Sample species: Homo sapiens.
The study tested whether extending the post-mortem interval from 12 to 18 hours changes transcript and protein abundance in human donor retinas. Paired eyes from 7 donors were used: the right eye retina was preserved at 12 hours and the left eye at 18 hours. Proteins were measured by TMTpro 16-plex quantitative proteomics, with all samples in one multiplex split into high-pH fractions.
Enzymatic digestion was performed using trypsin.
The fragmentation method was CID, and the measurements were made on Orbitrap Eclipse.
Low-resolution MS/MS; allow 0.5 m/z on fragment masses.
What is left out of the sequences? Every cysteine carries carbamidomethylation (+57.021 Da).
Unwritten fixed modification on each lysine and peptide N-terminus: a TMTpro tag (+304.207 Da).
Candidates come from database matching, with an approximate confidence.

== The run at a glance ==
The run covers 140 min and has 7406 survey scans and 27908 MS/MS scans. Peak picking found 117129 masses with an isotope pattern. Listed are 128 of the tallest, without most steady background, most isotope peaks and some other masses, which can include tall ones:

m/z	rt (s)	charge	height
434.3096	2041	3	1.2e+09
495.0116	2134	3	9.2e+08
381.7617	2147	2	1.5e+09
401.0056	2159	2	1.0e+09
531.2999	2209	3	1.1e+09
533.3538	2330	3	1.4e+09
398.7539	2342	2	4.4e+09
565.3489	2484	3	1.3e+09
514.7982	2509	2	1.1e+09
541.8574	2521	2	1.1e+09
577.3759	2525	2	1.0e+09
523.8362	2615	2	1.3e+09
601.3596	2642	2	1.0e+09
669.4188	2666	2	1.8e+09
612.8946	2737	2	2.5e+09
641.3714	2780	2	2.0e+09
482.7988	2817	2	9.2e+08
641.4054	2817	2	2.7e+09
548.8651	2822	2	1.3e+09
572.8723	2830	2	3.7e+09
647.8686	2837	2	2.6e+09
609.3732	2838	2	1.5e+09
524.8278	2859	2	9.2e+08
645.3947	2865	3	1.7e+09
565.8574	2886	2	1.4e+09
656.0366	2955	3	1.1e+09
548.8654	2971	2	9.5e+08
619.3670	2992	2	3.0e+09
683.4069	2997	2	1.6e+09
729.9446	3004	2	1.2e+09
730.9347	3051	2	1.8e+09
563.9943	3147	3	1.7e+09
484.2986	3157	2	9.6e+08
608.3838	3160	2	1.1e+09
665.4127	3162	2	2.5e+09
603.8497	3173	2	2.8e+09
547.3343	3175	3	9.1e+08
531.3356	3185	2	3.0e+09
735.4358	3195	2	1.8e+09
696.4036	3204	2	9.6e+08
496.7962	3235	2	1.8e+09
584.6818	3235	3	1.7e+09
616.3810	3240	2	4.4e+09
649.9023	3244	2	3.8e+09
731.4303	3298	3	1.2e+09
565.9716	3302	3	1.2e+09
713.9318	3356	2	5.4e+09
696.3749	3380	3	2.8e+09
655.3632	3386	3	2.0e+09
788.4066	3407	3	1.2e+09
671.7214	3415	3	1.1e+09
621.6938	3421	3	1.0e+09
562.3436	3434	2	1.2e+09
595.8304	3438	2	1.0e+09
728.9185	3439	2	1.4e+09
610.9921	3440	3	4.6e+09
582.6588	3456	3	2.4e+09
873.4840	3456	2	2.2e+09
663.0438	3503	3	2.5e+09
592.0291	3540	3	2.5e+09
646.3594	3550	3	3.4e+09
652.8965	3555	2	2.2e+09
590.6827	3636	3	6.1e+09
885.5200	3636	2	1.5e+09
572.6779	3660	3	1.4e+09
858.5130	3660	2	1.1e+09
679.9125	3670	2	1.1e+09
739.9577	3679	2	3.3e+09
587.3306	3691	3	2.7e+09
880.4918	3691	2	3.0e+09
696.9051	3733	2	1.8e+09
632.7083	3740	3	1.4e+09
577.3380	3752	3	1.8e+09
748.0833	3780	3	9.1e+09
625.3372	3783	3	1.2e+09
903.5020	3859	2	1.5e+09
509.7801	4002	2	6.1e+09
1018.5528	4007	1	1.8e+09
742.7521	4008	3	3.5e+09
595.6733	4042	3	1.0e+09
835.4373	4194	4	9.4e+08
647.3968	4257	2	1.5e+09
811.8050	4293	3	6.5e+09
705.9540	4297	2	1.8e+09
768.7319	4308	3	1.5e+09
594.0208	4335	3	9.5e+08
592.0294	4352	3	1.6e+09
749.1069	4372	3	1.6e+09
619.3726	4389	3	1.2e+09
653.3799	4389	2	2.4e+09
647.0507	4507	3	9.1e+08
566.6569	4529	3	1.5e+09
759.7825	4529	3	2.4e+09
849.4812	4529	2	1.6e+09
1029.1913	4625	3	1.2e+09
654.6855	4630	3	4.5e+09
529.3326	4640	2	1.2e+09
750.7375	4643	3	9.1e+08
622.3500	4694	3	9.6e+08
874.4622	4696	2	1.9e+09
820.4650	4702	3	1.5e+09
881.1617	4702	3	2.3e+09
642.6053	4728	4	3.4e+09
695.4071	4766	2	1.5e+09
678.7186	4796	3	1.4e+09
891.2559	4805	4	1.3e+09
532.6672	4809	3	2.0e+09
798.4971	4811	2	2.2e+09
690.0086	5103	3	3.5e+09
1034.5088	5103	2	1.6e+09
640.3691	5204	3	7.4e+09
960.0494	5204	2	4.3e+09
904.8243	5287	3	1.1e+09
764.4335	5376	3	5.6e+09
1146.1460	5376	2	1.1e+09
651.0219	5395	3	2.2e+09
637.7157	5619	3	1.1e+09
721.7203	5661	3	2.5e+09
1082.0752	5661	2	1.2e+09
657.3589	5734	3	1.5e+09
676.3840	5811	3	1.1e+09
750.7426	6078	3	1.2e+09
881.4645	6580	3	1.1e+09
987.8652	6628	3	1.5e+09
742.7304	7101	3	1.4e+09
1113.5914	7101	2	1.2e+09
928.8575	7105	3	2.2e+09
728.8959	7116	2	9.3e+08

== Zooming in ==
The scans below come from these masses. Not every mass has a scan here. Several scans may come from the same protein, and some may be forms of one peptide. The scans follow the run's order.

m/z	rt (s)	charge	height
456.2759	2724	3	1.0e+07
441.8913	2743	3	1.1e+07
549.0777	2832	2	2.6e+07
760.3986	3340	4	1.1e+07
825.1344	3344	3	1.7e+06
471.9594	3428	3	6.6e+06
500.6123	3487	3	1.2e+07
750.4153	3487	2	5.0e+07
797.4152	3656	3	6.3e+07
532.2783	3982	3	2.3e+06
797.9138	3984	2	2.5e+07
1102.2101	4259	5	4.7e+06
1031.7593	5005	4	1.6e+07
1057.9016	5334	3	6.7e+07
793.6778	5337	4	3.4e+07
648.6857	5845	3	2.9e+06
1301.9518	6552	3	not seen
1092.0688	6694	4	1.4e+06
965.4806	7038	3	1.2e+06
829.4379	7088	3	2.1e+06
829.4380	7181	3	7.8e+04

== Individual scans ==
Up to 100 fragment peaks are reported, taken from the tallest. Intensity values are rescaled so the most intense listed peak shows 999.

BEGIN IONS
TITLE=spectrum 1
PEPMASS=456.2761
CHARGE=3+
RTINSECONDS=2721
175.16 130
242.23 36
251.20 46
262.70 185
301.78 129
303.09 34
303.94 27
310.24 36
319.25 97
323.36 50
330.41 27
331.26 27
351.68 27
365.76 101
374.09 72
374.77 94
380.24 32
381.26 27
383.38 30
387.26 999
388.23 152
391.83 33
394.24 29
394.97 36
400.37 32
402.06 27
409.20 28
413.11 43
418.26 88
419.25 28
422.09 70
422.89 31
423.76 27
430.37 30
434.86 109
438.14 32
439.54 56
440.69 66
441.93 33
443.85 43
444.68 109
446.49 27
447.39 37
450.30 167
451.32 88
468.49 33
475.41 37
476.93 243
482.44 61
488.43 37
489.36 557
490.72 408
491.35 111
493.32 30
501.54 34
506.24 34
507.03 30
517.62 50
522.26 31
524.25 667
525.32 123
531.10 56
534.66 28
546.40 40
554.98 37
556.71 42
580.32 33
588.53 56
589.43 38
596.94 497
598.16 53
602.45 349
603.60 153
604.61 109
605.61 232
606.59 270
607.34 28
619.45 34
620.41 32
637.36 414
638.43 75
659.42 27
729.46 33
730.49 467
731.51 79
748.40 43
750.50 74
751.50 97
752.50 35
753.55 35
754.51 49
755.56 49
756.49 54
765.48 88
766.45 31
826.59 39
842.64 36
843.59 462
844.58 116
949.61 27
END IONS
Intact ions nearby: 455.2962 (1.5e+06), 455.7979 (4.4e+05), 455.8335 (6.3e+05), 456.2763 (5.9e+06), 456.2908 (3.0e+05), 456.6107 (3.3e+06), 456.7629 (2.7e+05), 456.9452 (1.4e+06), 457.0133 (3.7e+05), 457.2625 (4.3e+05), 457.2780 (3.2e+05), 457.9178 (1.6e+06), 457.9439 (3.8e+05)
Explained peaks: 175.16 is y1, 262.70 is y4^2, 301.78 is b3^2, 319.25 is y5^2, 365.76 is b4^2, 387.26 is y3, 388.23 is y3 M+1, 418.26 is b1, 419.25 is b1 M+1, 450.30 is parent-H2O^3, 489.36 is b2, 490.72 is b6^2, 524.25 is y4, 525.32 is y4 M+1, 596.94 is b8^2, 602.45 is b3, 603.60 is b3 M+1, 637.36 is y5, 638.43 is y5 M+1, 730.49 is b4, 731.51 is b4 M+1, 765.48 is y6, 766.45 is y6 M+1, 843.59 is b5, 844.58 is b5 M+1, 949.61 is y8
Putative peptide: LALQLHPDR (secure, 99%)
Source protein: DnaJ homolog subfamily B member 11 (DNAJB11, Q9UBS4)

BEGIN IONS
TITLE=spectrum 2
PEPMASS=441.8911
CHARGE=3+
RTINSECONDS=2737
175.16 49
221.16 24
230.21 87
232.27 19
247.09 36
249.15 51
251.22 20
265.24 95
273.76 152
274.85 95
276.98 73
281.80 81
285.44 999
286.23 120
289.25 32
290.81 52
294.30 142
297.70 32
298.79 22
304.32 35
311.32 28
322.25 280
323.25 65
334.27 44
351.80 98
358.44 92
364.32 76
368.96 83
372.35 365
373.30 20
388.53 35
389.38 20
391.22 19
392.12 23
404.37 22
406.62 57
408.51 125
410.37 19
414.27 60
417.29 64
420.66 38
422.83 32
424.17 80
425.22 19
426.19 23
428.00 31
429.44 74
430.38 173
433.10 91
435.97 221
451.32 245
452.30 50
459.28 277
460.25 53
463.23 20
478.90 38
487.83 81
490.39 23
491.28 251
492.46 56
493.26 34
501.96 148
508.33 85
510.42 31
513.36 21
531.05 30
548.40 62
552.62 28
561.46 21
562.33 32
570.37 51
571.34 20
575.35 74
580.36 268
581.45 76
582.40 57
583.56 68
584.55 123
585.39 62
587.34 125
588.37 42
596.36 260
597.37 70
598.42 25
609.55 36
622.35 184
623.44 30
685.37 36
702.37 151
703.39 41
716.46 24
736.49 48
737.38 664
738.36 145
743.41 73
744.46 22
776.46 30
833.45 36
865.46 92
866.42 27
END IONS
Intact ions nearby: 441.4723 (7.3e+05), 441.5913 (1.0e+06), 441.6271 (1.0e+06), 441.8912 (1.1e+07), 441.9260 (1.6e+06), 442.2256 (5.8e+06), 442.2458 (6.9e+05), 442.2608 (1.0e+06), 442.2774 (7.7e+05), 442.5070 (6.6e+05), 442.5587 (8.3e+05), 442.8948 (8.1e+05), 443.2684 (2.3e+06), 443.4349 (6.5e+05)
Explained peaks: 175.16 is y1, 230.21 is y3^2, 294.30 is y4^2, 322.25 is y2, 351.80 is y5^2, 433.10 is b4^2, 435.97 is parent-H2O^3, 459.28 is y3, 460.25 is y3 M+1, 491.28 is b1, 492.46 is b1 M+1, 501.96 is b5^2, 587.34 is y4, 588.37 is y4 M+1, 622.35 is b2, 623.44 is b2 M+1, 702.37 is y5, 703.39 is y5 M+1, 737.38 is b3, 738.36 is b3 M+1, 833.45 is y6, 865.46 is b4, 866.42 is b4 M+1
Putative peptide: WMDQHFR (secure, 99%)
Source protein: Glucose-6-phosphate isomerase (GPI, P06744)

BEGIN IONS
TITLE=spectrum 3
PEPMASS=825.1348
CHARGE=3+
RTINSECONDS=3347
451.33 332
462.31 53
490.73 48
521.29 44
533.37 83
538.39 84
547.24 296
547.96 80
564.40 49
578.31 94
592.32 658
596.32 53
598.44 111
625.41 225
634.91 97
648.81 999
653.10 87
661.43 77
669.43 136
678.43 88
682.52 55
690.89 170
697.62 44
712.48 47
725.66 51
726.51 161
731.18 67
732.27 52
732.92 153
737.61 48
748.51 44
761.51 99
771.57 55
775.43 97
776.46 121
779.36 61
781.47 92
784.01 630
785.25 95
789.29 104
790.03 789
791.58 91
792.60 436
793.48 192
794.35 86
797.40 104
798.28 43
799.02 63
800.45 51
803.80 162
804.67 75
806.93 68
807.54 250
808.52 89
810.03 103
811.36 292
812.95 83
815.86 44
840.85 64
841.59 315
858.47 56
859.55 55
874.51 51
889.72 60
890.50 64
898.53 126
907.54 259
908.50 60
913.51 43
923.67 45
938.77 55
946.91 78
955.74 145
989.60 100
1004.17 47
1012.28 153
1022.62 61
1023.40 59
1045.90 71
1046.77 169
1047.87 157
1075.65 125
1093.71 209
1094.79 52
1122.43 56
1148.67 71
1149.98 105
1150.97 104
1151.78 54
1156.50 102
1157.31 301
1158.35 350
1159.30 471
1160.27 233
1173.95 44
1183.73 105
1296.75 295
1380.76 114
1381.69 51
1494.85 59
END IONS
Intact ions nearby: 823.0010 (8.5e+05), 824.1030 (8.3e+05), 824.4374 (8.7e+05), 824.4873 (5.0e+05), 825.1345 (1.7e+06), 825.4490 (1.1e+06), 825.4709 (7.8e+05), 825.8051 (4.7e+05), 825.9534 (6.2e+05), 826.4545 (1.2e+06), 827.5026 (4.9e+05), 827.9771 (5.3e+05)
Explained peaks: 451.33 is y1, 564.40 is y2, 653.10 is b7^2, 661.43 is y3-NH3, 678.43 is y3, 690.89 is y9^2, 726.51 is b8^2, 737.61 is b1, 784.01 is b9^2, 792.60 is y4, 793.48 is y4 M+1, 841.59 is b10^2, 898.53 is b11^2, 907.54 is y5, 908.50 is y5 M+1, 923.67 is b3, 955.74 is b12^2, 1012.28 is b13^2, 1022.62 is y6, 1075.65 is b5-H2O, 1093.71 is b5, 1094.79 is b5 M+1, 1380.76 is y9, 1381.69 is y9 M+1
Putative peptide: KGEGLPNFDN(+0.98)NNIK (probable, 85%); KGEGLPNFDNN(+0.98)NIK (outside chance, 15%)
Source protein: DnaJ homolog subfamily B member 11 (DNAJB11, Q9UBS4)

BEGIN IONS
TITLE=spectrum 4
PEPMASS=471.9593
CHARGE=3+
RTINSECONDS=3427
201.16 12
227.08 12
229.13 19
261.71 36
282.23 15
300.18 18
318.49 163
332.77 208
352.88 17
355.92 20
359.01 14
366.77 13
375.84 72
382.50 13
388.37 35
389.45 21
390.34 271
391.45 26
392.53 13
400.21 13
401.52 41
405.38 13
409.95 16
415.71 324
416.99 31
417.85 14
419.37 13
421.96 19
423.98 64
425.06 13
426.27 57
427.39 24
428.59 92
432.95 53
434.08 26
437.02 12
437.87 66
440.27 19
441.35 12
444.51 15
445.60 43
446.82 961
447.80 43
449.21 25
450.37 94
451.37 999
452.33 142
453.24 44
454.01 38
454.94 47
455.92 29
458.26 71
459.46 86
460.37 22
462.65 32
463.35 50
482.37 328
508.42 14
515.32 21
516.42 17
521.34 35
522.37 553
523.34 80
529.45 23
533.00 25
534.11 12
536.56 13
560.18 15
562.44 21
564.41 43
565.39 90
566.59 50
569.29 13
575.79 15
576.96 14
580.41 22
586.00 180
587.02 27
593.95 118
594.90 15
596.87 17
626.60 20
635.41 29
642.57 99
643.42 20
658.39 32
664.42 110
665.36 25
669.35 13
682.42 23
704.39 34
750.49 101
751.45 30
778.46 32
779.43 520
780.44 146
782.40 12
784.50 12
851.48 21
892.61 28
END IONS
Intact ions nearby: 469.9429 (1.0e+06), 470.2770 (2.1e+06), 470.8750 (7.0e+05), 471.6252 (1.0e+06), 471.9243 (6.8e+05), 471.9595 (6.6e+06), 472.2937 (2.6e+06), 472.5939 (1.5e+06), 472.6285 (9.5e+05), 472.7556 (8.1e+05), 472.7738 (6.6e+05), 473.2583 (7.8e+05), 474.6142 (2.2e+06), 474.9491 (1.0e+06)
Explained peaks: 318.49 is y3^2, 332.77 is b3^2, 375.84 is y4^2, 390.34 is b4^2, 446.82 is b5^2, 451.37 is y1, 522.37 is y2, 523.34 is y2 M+1, 565.39 is b2, 635.41 is y3, 664.42 is b3, 665.36 is b3 M+1, 750.49 is y4, 751.45 is y4 M+1, 779.43 is b4, 780.44 is b4 M+1, 892.61 is b5
Putative peptide: M(+15.99)LVDLAK (secure, 99%)
Source protein: Glucose-6-phosphate isomerase (GPI, P06744)

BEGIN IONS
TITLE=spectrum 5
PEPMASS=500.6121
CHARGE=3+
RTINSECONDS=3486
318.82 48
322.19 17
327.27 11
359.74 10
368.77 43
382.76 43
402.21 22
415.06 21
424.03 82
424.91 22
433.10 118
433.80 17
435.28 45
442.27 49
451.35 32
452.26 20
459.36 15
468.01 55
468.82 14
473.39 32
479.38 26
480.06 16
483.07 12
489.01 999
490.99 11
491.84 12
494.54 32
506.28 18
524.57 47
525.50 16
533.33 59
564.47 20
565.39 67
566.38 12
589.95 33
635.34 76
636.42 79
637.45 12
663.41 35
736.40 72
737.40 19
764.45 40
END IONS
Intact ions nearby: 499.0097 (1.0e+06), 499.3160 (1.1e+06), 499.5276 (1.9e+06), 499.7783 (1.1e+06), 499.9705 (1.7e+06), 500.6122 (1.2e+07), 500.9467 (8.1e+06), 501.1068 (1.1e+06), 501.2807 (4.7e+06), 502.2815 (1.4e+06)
Explained peaks: 368.77 is y6^2, 433.10 is y7^2 or b5^2, 435.28 is y3, 489.01 is b6-H2O^2, 533.33 is b7^2, 565.39 is b2, 566.38 is b2 M+1, 589.95 is b8^2, 635.34 is y5, 636.42 is b3, 637.45 is b3 M+1, 663.41 is b9^2, 736.40 is y6, 737.40 is y6 M+1, 764.45 is b4
Putative peptide: FLAQTEALM(+15.99)R (secure, 99%)
Source protein: Glucose-6-phosphate isomerase (GPI, P06744)

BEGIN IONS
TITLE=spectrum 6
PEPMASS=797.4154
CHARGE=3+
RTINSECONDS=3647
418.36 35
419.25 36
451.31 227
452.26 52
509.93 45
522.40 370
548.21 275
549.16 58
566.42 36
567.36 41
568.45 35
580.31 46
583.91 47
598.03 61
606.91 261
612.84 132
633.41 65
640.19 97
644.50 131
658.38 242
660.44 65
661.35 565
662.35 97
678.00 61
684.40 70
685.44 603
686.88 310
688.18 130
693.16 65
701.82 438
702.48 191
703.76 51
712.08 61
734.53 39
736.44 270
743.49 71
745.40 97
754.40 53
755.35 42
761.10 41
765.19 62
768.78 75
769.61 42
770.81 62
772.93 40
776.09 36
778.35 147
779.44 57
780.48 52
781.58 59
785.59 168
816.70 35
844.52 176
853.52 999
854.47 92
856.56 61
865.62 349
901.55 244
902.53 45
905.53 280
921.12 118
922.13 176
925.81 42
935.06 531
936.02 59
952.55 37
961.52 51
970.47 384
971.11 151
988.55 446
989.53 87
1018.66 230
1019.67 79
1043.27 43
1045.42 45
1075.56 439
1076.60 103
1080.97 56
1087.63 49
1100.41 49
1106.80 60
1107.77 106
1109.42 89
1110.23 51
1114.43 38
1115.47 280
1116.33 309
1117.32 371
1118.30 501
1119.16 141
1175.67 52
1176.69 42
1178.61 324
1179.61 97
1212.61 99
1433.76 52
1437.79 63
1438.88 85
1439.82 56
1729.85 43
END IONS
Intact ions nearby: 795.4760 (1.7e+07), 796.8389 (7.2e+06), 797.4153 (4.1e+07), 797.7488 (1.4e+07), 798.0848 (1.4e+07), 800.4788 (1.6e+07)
Explained peaks: 419.25 is b1, 451.31 is y1, 452.26 is y1 M+1, 522.40 is y2, 548.21 is b2, 549.16 is b2 M+1, 606.91 is y8^2, 633.41 is a3, 658.38 is b8^2, 661.35 is b3, 662.35 is b3 M+1, 685.44 is y3, 686.88 is y9^2, 701.82 is b9^2, 736.44 is b10-H2O^2, 743.49 is y10^2, 745.40 is b10^2, 844.52 is b12-H2O^2, 853.52 is b12^2, 865.62 is y12^2, 901.55 is y5, 902.53 is y5 M+1, 905.53 is b5, 922.13 is y13^2, 935.06 is b13^2, 961.52 is b14-H2O^2, 970.47 is b14^2, 988.55 is y6, 989.53 is y6 M+1, 1018.66 is b6, 1019.67 is b6 M+1, 1075.56 is y7, 1076.60 is y7 M+1, 1178.61 is b7, 1179.61 is b7 M+1, 1212.61 is y8, 1729.85 is y12
Putative peptide: NEIPFLCHSSTDYAK (secure, 99%)
Source protein: Soluble lamin-associated protein of 75 kDa (FAM169A, Q9Y6X4)

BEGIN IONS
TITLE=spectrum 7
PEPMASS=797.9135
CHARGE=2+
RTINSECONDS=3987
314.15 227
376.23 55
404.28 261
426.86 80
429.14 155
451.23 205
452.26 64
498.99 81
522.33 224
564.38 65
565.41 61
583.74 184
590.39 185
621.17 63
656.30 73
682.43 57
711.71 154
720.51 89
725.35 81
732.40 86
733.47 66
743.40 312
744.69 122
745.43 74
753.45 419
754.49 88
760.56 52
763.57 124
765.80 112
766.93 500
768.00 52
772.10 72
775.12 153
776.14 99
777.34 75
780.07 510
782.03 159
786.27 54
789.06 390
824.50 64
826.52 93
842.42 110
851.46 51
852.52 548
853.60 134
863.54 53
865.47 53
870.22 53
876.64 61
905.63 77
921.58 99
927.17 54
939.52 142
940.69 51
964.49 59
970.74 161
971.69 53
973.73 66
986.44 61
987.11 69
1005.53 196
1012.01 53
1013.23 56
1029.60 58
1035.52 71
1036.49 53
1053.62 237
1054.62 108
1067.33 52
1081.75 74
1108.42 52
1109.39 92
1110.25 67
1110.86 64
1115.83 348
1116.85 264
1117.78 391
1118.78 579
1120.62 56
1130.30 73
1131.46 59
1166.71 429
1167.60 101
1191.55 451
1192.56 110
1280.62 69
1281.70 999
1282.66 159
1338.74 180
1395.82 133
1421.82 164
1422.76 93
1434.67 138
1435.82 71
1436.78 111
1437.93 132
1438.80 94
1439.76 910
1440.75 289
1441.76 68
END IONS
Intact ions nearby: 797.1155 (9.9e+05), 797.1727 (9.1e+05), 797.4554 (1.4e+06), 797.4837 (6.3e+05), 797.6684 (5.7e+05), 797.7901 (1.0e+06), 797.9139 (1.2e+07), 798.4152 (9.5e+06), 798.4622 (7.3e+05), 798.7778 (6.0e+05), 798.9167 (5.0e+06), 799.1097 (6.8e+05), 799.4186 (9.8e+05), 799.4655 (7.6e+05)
Explained peaks: 314.15 is y3, 376.23 is a1, 404.28 is b1, 429.14 is y4, 590.39 is b2, 656.30 is y6, 725.35 is y7-H2O or a3, 743.40 is y7, 753.45 is b3, 754.49 is b3 M+1, 789.06 is parent-H2O^2, 842.42 is y8, 852.52 is b4, 853.60 is b4 M+1, 921.58 is b5-H2O, 939.52 is b5, 940.69 is b5 M+1, 1005.53 is y9, 1035.52 is b6-H2O, 1053.62 is b6, 1054.62 is b6 M+1, 1166.71 is b7, 1167.60 is b7 M+1, 1191.55 is y10, 1192.56 is y10 M+1, 1281.70 is b8, 1282.66 is b8 M+1, 1338.74 is b9, 1421.82 is b10-H2O, 1439.76 is b10, 1440.75 is b10 M+1
Putative peptide: VWYVSNIDGTH (secure, 99%)
Source protein: Glucose-6-phosphate isomerase (GPI, P06744)

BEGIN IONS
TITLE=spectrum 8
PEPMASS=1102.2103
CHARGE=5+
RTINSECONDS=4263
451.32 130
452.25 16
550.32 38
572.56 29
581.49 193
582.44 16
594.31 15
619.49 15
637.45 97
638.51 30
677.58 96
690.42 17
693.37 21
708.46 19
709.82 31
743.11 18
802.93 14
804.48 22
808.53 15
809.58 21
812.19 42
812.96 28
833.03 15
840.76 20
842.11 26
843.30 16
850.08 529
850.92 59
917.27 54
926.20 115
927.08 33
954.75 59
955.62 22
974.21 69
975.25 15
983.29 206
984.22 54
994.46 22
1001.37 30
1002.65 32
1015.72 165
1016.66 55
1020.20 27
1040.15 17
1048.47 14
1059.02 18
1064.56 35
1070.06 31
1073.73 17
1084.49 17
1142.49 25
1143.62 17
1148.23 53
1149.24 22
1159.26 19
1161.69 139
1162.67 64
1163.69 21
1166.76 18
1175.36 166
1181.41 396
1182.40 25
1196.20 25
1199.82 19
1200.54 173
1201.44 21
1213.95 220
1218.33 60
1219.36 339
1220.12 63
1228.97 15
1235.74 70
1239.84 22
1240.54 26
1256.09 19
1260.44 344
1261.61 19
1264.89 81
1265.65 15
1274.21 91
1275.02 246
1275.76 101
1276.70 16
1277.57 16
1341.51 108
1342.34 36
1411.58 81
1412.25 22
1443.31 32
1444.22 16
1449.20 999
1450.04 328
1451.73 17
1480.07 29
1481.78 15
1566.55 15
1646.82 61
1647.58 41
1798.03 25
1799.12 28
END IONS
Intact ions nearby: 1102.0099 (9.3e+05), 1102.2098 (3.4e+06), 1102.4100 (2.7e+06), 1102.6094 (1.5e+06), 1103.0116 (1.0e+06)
Explained peaks: none made
Putative peptide: no confident match

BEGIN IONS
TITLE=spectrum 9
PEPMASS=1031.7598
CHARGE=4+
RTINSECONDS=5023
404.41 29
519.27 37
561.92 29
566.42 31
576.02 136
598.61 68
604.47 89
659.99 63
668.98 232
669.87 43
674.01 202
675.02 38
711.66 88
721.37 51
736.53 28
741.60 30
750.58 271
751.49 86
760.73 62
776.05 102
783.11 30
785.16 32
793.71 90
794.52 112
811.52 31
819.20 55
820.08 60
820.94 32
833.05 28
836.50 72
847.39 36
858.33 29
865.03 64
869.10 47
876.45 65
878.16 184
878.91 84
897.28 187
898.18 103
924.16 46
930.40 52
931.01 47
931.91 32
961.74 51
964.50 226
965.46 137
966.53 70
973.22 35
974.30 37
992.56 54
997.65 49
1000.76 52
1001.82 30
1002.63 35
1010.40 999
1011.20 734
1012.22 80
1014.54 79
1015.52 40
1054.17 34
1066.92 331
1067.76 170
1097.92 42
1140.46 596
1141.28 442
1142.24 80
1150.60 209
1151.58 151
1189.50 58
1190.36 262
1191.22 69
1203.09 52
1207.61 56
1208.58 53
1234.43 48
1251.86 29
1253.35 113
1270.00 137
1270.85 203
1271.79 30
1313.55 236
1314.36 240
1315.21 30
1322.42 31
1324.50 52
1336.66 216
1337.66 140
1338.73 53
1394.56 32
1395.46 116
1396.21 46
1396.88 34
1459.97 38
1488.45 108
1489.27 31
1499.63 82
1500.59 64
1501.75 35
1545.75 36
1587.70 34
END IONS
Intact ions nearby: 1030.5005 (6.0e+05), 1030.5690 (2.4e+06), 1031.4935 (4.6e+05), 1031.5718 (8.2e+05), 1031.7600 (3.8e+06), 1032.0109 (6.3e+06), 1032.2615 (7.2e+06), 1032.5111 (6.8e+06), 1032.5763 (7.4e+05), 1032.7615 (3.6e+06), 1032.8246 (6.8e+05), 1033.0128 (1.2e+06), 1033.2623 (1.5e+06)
Explained peaks: none made
Putative peptide: unassigned

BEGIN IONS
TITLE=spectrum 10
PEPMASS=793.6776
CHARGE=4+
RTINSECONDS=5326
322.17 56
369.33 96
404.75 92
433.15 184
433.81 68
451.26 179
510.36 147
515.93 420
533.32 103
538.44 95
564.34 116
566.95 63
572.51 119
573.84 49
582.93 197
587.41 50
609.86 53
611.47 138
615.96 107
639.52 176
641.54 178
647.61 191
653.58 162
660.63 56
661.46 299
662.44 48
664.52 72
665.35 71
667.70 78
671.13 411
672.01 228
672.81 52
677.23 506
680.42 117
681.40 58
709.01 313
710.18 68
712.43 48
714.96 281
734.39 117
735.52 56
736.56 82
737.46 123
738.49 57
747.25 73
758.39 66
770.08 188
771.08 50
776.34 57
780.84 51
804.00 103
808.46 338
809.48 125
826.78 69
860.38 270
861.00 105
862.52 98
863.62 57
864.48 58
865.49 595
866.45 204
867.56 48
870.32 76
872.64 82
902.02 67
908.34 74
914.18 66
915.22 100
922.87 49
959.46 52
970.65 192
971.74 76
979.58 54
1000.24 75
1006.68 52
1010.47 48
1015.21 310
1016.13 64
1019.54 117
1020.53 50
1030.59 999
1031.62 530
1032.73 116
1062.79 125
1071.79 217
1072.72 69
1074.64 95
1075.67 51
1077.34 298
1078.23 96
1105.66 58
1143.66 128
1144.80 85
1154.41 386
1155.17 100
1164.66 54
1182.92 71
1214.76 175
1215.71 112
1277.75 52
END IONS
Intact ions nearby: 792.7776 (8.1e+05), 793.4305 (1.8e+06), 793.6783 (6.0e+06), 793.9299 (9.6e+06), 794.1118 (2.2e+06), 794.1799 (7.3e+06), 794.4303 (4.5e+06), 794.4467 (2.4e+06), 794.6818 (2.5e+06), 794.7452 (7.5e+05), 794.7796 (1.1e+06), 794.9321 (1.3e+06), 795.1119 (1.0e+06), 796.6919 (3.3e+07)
Explained peaks: 322.17 is y2, 451.26 is y3, 515.93 is y9^2, 533.32 is b4, 564.34 is y4, 572.51 is y10^2, 677.23 is y5, 680.42 is b5, 681.40 is b5 M+1, 714.96 is y13^2, 734.39 is y6, 735.52 is y6 M+1, 736.56 is b15^2, 737.46 is b6, 738.49 is b6 M+1, 808.46 is b7 or b17^2, 862.52 is y7, 863.62 is y7 M+1, 865.49 is b8, 866.45 is b8 M+1, 872.64 is b18^2, 915.22 is y17^2, 970.65 is b20-H2O^2, 979.58 is b20^2, 1000.24 is y19^2, 1015.21 is b21^2, 1019.54 is b10, 1020.53 is b10 M+1, 1030.59 is y9, 1031.62 is y9 M+1, 1062.79 is b22-H2O^2, 1071.79 is b22^2, 1077.34 is y21^2, 1105.66 is y22^2, 1143.66 is y10, 1144.80 is y10 M+1, 1154.41 is y23^2, 1214.76 is y11, 1215.71 is y11 M+1
Putative peptide: GGGGFGAGPGPGGLQSGQTIALPAQGLIEFR (secure, 99%)
Source protein: Transcriptional regulator protein Pur-beta (PURB, Q96QR8)

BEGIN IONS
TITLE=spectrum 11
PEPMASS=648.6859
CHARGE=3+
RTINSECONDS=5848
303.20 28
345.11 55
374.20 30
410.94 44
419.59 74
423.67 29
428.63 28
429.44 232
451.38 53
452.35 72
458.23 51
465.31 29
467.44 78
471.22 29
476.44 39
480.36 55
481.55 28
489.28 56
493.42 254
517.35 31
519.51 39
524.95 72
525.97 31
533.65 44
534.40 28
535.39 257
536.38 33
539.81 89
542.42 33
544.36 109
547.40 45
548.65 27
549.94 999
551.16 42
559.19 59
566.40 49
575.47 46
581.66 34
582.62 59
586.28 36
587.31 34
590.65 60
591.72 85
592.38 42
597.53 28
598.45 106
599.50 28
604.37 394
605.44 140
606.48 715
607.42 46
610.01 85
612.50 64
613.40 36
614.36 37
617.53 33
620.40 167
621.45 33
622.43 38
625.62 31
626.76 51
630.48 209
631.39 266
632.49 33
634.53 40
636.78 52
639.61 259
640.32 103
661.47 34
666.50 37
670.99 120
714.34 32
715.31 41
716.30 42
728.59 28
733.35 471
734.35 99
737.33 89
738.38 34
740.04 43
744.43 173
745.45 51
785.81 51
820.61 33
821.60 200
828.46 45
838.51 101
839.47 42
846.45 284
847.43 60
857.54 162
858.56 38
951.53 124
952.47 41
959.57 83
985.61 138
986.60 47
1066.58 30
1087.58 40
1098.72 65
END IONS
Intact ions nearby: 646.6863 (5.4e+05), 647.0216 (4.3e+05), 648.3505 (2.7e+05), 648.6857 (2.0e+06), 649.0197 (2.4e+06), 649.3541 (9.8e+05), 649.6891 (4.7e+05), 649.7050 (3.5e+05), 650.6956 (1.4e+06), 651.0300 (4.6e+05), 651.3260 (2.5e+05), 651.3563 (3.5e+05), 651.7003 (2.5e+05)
Explained peaks: 303.20 is y2, 374.20 is y3, 429.44 is b4^2, 489.28 is y4, 493.42 is b5^2, 535.39 is y9-H2O^2, 544.36 is y9^2, 549.94 is b6^2, 586.28 is y5-H2O, 604.37 is y5, 605.44 is y5 M+1, 606.48 is b7^2, 631.39 is b2, 632.49 is b2 M+1, 670.99 is b8^2, 733.35 is y6, 734.35 is y6 M+1, 744.43 is b3, 745.45 is b3 M+1, 821.60 is b11^2, 846.45 is y7, 847.43 is y7 M+1, 857.54 is b4, 858.56 is b4 M+1, 959.57 is y8, 985.61 is b5, 986.60 is b5 M+1, 1087.58 is y9, 1098.72 is b6
Putative peptide: YYLIQLLEDDAQR (secure, 99%)
Source protein: Poly [ADP-ribose] polymerase 2 (PARP2, Q9UGN5)

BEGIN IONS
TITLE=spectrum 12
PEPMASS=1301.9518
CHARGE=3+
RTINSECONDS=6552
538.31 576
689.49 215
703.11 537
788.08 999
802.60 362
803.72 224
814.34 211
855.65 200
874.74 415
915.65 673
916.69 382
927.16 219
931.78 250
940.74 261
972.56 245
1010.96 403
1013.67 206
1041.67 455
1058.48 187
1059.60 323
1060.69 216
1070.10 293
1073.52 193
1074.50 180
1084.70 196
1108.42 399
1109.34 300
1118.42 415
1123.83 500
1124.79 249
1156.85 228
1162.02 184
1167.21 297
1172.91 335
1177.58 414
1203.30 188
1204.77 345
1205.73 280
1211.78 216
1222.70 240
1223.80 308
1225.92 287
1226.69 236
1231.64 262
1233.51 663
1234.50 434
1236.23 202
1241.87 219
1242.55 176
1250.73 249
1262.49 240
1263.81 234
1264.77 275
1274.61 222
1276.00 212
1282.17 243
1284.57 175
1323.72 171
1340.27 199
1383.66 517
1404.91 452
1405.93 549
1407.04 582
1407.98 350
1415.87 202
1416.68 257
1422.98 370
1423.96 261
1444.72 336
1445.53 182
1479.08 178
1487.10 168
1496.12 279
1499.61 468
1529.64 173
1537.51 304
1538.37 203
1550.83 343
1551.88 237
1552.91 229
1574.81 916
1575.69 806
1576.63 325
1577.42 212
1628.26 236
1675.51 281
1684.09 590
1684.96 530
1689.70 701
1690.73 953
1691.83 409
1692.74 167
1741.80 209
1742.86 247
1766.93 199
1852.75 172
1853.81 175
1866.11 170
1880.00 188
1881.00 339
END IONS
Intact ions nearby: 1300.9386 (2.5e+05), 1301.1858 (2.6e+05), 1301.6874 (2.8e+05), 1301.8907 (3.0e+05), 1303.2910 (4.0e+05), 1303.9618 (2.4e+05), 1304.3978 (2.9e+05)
Explained peaks: 538.31 is y4, 689.49 is b4, 788.08 is y13^2, 802.60 is b5, 803.72 is b5 M+1, 814.34 is y6, 915.65 is b6, 916.69 is b6 M+1, 972.56 is b7, 1041.67 is b8-H2O, 1059.60 is b8, 1060.69 is b8 M+1, 1073.52 is y9, 1108.42 is b18^2, 1156.85 is b19-H2O^2, 1177.58 is y20^2, 1204.77 is b9-H2O, 1205.73 is b9-H2O M+1, 1222.70 is b9, 1233.51 is y10, 1234.50 is y10 M+1, 1241.87 is y21^2, 1282.17 is y22-H2O^2, 1323.72 is b10, 1404.91 is b11-H2O, 1416.68 is b23^2, 1422.98 is y24^2 or b11, 1444.72 is b24^2, 1550.83 is b12, 1574.81 is y13, 1575.69 is y13 M+1, 1684.09 is b28^2, 1689.70 is y14, 1766.93 is b14, 1852.75 is y15, 1853.81 is y15 M+1, 1880.00 is b15
Putative peptide: VTLALLGSYTVQSELGDYDPDECGSDYISEFR (secure, 99%)
Source protein: Band 4.1-like protein 3 (EPB41L3, Q9Y2J2)

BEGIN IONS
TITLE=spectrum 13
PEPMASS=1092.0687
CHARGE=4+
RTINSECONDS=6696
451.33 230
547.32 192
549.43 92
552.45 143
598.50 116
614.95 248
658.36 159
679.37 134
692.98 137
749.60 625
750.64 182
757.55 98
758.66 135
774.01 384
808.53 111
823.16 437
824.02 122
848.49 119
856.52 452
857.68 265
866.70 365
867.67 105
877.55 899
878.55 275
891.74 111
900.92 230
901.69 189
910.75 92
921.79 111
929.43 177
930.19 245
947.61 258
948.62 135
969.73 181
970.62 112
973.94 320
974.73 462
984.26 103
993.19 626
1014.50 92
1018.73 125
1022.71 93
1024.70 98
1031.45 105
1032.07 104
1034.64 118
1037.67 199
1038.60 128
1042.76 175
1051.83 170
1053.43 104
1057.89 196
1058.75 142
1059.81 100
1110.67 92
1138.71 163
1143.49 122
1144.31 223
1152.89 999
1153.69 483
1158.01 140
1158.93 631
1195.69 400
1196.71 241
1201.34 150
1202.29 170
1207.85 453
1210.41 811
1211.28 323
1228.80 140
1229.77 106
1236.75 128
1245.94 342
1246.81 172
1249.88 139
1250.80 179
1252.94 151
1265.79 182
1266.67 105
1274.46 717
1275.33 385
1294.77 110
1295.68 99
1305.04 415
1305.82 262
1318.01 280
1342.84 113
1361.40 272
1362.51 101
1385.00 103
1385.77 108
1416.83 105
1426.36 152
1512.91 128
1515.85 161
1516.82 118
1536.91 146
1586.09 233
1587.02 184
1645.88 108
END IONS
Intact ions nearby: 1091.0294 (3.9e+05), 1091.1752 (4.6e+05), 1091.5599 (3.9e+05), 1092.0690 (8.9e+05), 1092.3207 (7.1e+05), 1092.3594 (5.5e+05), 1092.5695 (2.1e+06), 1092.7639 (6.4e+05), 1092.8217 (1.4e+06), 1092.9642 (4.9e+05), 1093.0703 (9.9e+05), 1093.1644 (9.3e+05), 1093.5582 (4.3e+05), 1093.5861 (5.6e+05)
Explained peaks: 451.33 is y1, 547.32 is b2, 552.45 is y2, 598.50 is y8^2, 757.55 is b4, 823.16 is b12^2, 856.52 is b5, 857.68 is b5 M+1, 866.70 is b13^2, 877.55 is y5, 878.55 is y5 M+1, 969.73 is b6, 970.62 is b6 M+1, 1022.71 is b17-H2O^2, 1037.67 is y6, 1038.60 is y6 M+1, 1138.71 is y7, 1152.89 is y17^2, 1195.69 is y8, 1196.71 is y8 M+1, 1210.41 is y18^2, 1228.80 is b8, 1229.77 is b8 M+1, 1245.94 is y19^2, 1274.46 is y20^2, 1294.77 is y9 or b21^2, 1318.01 is y21^2, 1361.40 is y22^2, 1385.77 is b10-NH3, 1515.85 is b11, 1516.82 is b11 M+1, 1586.09 is b26^2
Putative peptide: LEPLVLQMSSLESSGADPDWQELQIVGTCPDITK (secure, 99%)
Source protein: Leukocyte receptor cluster member 8 (LENG8, Q96PV6)

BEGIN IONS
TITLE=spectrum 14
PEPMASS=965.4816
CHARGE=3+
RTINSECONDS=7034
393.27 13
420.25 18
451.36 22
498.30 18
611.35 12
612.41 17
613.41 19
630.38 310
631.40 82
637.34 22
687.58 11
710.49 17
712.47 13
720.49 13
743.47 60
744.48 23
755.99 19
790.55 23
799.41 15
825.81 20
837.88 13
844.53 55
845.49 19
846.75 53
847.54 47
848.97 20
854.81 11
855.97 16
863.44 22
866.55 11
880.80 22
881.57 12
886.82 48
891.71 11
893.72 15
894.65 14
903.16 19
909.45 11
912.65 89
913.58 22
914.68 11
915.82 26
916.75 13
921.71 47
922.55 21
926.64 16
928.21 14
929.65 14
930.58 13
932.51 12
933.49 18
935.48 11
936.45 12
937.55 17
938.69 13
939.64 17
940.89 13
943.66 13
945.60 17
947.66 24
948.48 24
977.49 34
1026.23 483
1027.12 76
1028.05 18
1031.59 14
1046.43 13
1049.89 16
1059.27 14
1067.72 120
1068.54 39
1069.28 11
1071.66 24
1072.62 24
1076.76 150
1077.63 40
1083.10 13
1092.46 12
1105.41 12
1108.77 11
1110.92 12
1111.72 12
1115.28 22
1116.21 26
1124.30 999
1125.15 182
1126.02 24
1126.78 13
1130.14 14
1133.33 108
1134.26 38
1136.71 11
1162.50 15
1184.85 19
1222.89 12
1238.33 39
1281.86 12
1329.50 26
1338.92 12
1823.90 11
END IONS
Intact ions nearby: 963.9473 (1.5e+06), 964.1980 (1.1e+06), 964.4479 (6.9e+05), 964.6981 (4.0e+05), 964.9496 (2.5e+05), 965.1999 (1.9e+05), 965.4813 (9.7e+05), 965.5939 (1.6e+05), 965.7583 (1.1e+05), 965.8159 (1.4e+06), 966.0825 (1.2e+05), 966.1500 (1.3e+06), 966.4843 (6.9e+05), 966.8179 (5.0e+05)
Explained peaks: 630.38 is y6, 631.40 is y6 M+1, 637.34 is b3, 743.47 is y7, 744.48 is y7 M+1, 790.55 is b11-H2O^2, 844.53 is y8, 845.49 is y8 M+1, 863.44 is b5, 912.65 is b13^2, 977.49 is b6, 1026.23 is b15^2, 1067.72 is b16-H2O^2, 1071.66 is y10, 1076.76 is b16^2, 1124.30 is b17-H2O^2, 1133.33 is b17^2, 1238.33 is b19^2
Putative peptide: CGDPENPECFSLLNITIPISLSN (probable, 90%)
Source protein: Soluble lamin-associated protein of 75 kDa (FAM169A, Q9Y6X4)

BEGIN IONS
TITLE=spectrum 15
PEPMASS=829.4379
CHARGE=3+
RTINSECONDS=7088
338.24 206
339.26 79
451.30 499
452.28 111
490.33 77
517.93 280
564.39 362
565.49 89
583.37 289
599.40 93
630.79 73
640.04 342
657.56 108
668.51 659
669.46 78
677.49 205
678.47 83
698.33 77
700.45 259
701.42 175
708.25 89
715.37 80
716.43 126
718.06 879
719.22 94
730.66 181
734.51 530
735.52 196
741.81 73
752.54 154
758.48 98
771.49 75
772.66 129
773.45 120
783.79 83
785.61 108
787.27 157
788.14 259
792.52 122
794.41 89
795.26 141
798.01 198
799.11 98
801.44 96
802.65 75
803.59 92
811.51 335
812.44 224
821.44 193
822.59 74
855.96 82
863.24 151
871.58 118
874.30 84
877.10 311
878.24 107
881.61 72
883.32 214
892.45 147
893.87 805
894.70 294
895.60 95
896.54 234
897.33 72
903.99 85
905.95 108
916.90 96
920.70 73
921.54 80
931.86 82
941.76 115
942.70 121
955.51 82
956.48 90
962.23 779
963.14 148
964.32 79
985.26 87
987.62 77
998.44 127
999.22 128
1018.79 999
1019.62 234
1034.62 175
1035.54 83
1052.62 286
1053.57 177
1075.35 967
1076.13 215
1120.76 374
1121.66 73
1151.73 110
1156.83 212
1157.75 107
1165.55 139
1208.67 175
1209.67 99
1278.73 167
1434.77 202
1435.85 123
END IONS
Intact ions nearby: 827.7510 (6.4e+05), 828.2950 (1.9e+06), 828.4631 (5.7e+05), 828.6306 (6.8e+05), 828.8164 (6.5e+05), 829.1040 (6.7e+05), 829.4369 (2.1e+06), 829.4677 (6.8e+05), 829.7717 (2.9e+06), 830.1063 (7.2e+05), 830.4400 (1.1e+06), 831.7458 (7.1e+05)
Explained peaks: 338.24 is y2, 451.30 is y3, 452.28 is y3 M+1, 490.33 is b2-NH3, 564.39 is y4, 565.49 is y4 M+1, 640.04 is b9^2, 668.51 is b10^2, 677.49 is y5, 678.47 is y5 M+1, 718.06 is b11^2, 734.51 is y6, 735.52 is y6 M+1, 783.79 is y14^2, 792.52 is b5, 798.01 is b12^2, 821.44 is y7, 822.59 is y7 M+1, 877.10 is b14^2, 892.45 is y8, 921.54 is b6, 962.23 is b16^2, 1018.79 is b17^2, 1052.62 is y9, 1053.57 is y9 M+1, 1075.35 is b18^2, 1151.73 is y10, 1156.83 is b19^2, 1165.55 is b8, 1208.67 is y11, 1209.67 is y11 M+1, 1278.73 is b9, 1434.77 is b11, 1435.85 is b11 M+1
Putative peptide: DSEGVEIMLGVCASGLLIYR (secure, 99%)
Source protein: Band 4.1-like protein 3 (EPB41L3, Q9Y2J2)

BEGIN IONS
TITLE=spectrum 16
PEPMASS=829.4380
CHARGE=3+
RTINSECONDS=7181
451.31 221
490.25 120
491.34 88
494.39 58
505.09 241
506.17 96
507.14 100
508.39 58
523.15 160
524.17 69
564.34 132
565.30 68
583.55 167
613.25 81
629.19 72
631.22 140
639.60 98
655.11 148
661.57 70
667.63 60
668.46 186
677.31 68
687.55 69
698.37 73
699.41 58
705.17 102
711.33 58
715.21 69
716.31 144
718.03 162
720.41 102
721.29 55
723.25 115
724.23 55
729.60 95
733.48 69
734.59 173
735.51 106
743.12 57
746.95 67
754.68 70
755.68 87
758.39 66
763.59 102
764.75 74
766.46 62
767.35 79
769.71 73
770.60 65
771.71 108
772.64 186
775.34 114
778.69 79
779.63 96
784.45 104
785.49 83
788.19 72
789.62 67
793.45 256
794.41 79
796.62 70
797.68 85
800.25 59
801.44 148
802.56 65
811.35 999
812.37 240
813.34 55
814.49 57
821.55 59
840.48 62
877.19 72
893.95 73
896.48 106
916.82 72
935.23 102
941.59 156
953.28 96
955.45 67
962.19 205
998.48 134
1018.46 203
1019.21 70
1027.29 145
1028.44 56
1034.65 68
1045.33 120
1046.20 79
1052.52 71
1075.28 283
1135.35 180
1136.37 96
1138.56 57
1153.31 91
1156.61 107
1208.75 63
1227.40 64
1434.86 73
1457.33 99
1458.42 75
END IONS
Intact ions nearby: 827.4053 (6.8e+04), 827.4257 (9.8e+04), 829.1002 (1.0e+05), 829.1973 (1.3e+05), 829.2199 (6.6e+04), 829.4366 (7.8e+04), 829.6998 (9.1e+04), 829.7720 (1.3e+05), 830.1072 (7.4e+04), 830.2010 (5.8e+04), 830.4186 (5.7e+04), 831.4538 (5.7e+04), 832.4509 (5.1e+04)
Same precursor as scan 15, but 2 min later. The peaks in common include scan 15's b18^2, b19^2, y3, y4, y6, y7, y9 and y11.
Explained peaks: 451.31 is y3, 507.14 is b2, 564.34 is y4, 661.57 is y12^2, 668.46 is b10^2, 718.03 is b11^2 or y13-H2O^2, 734.59 is y6, 735.51 is y6 M+1, 821.55 is y7, 896.48 is b15-H2O^2, 962.19 is b16^2, 1018.46 is b17^2, 1052.52 is y9, 1075.28 is b18^2, 1156.61 is b19^2, 1208.75 is y11, 1434.86 is b11
Putative peptide: DSEGVEIMLGVCASGLLIYR (probable, 90%)
Source protein: Band 4.1-like protein 3 (EPB41L3, Q9Y2J2)

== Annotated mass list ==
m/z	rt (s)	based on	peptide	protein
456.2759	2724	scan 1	LALQLHPDR	DNAJB11
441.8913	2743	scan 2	WMDQHFR	GPI
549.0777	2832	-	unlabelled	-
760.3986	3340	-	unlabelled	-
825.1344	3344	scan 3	KGEGLPNFDN(+0.98)NNIK (site uncertain)	DNAJB11
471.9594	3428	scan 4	M(+15.99)LVDLAK	GPI
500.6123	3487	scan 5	FLAQTEALM(+15.99)R	GPI
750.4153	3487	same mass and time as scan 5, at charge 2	FLAQTEALM(+15.99)R	GPI
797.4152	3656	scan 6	NEIPFLCHSSTDYAK	FAM169A
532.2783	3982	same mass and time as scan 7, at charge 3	VWYVSNIDGTH	GPI
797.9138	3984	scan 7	VWYVSNIDGTH	GPI
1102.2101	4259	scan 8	unlabelled	-
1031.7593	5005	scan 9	unlabelled	-
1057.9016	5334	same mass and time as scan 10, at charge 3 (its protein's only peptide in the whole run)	GGGGFGAGPGPGGLQSGQTIALPAQGLIEFR	PURB (rests on one peptide)
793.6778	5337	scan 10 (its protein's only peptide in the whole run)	GGGGFGAGPGPGGLQSGQTIALPAQGLIEFR	PURB (rests on one peptide)
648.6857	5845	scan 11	YYLIQLLEDDAQR	PARP2
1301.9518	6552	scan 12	VTLALLGSYTVQSELGDYDPDECGSDYISEFR	EPB41L3
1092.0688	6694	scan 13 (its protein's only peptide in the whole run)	LEPLVLQMSSLESSGADPDWQELQIVGTCPDITK	LENG8 (rests on one peptide)
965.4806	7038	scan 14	CGDPENPECFSLLNITIPISLSN	FAM169A
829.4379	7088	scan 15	DSEGVEIMLGVCASGLLIYR	EPB41L3
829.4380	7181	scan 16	DSEGVEIMLGVCASGLLIYR	EPB41L3

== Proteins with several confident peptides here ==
- Scans 1 and 3: 2 peptides of DnaJ homolog subfamily B member 11 (DNAJB11, Q9UBS4). These scans cover residues 48-56 and 302-315 of its 358 residues.
- Scans 2, 4, 5 and 7: 4 peptides of Glucose-6-phosphate isomerase (GPI, P06744). These scans cover residues 67-73, 181-191, 302-308 and 429-438 of its 558 residues.
- Scans 6 and 14: 2 peptides of Soluble lamin-associated protein of 75 kDa (FAM169A, Q9Y6X4). These scans cover residues 29-51 and 132-146 of its 670 residues.
- Scans 12, 15 and 16: 2 peptides of Band 4.1-like protein 3 (EPB41L3, Q9Y2J2). These scans cover residues 223-254 and 305-324 of its 1087 residues.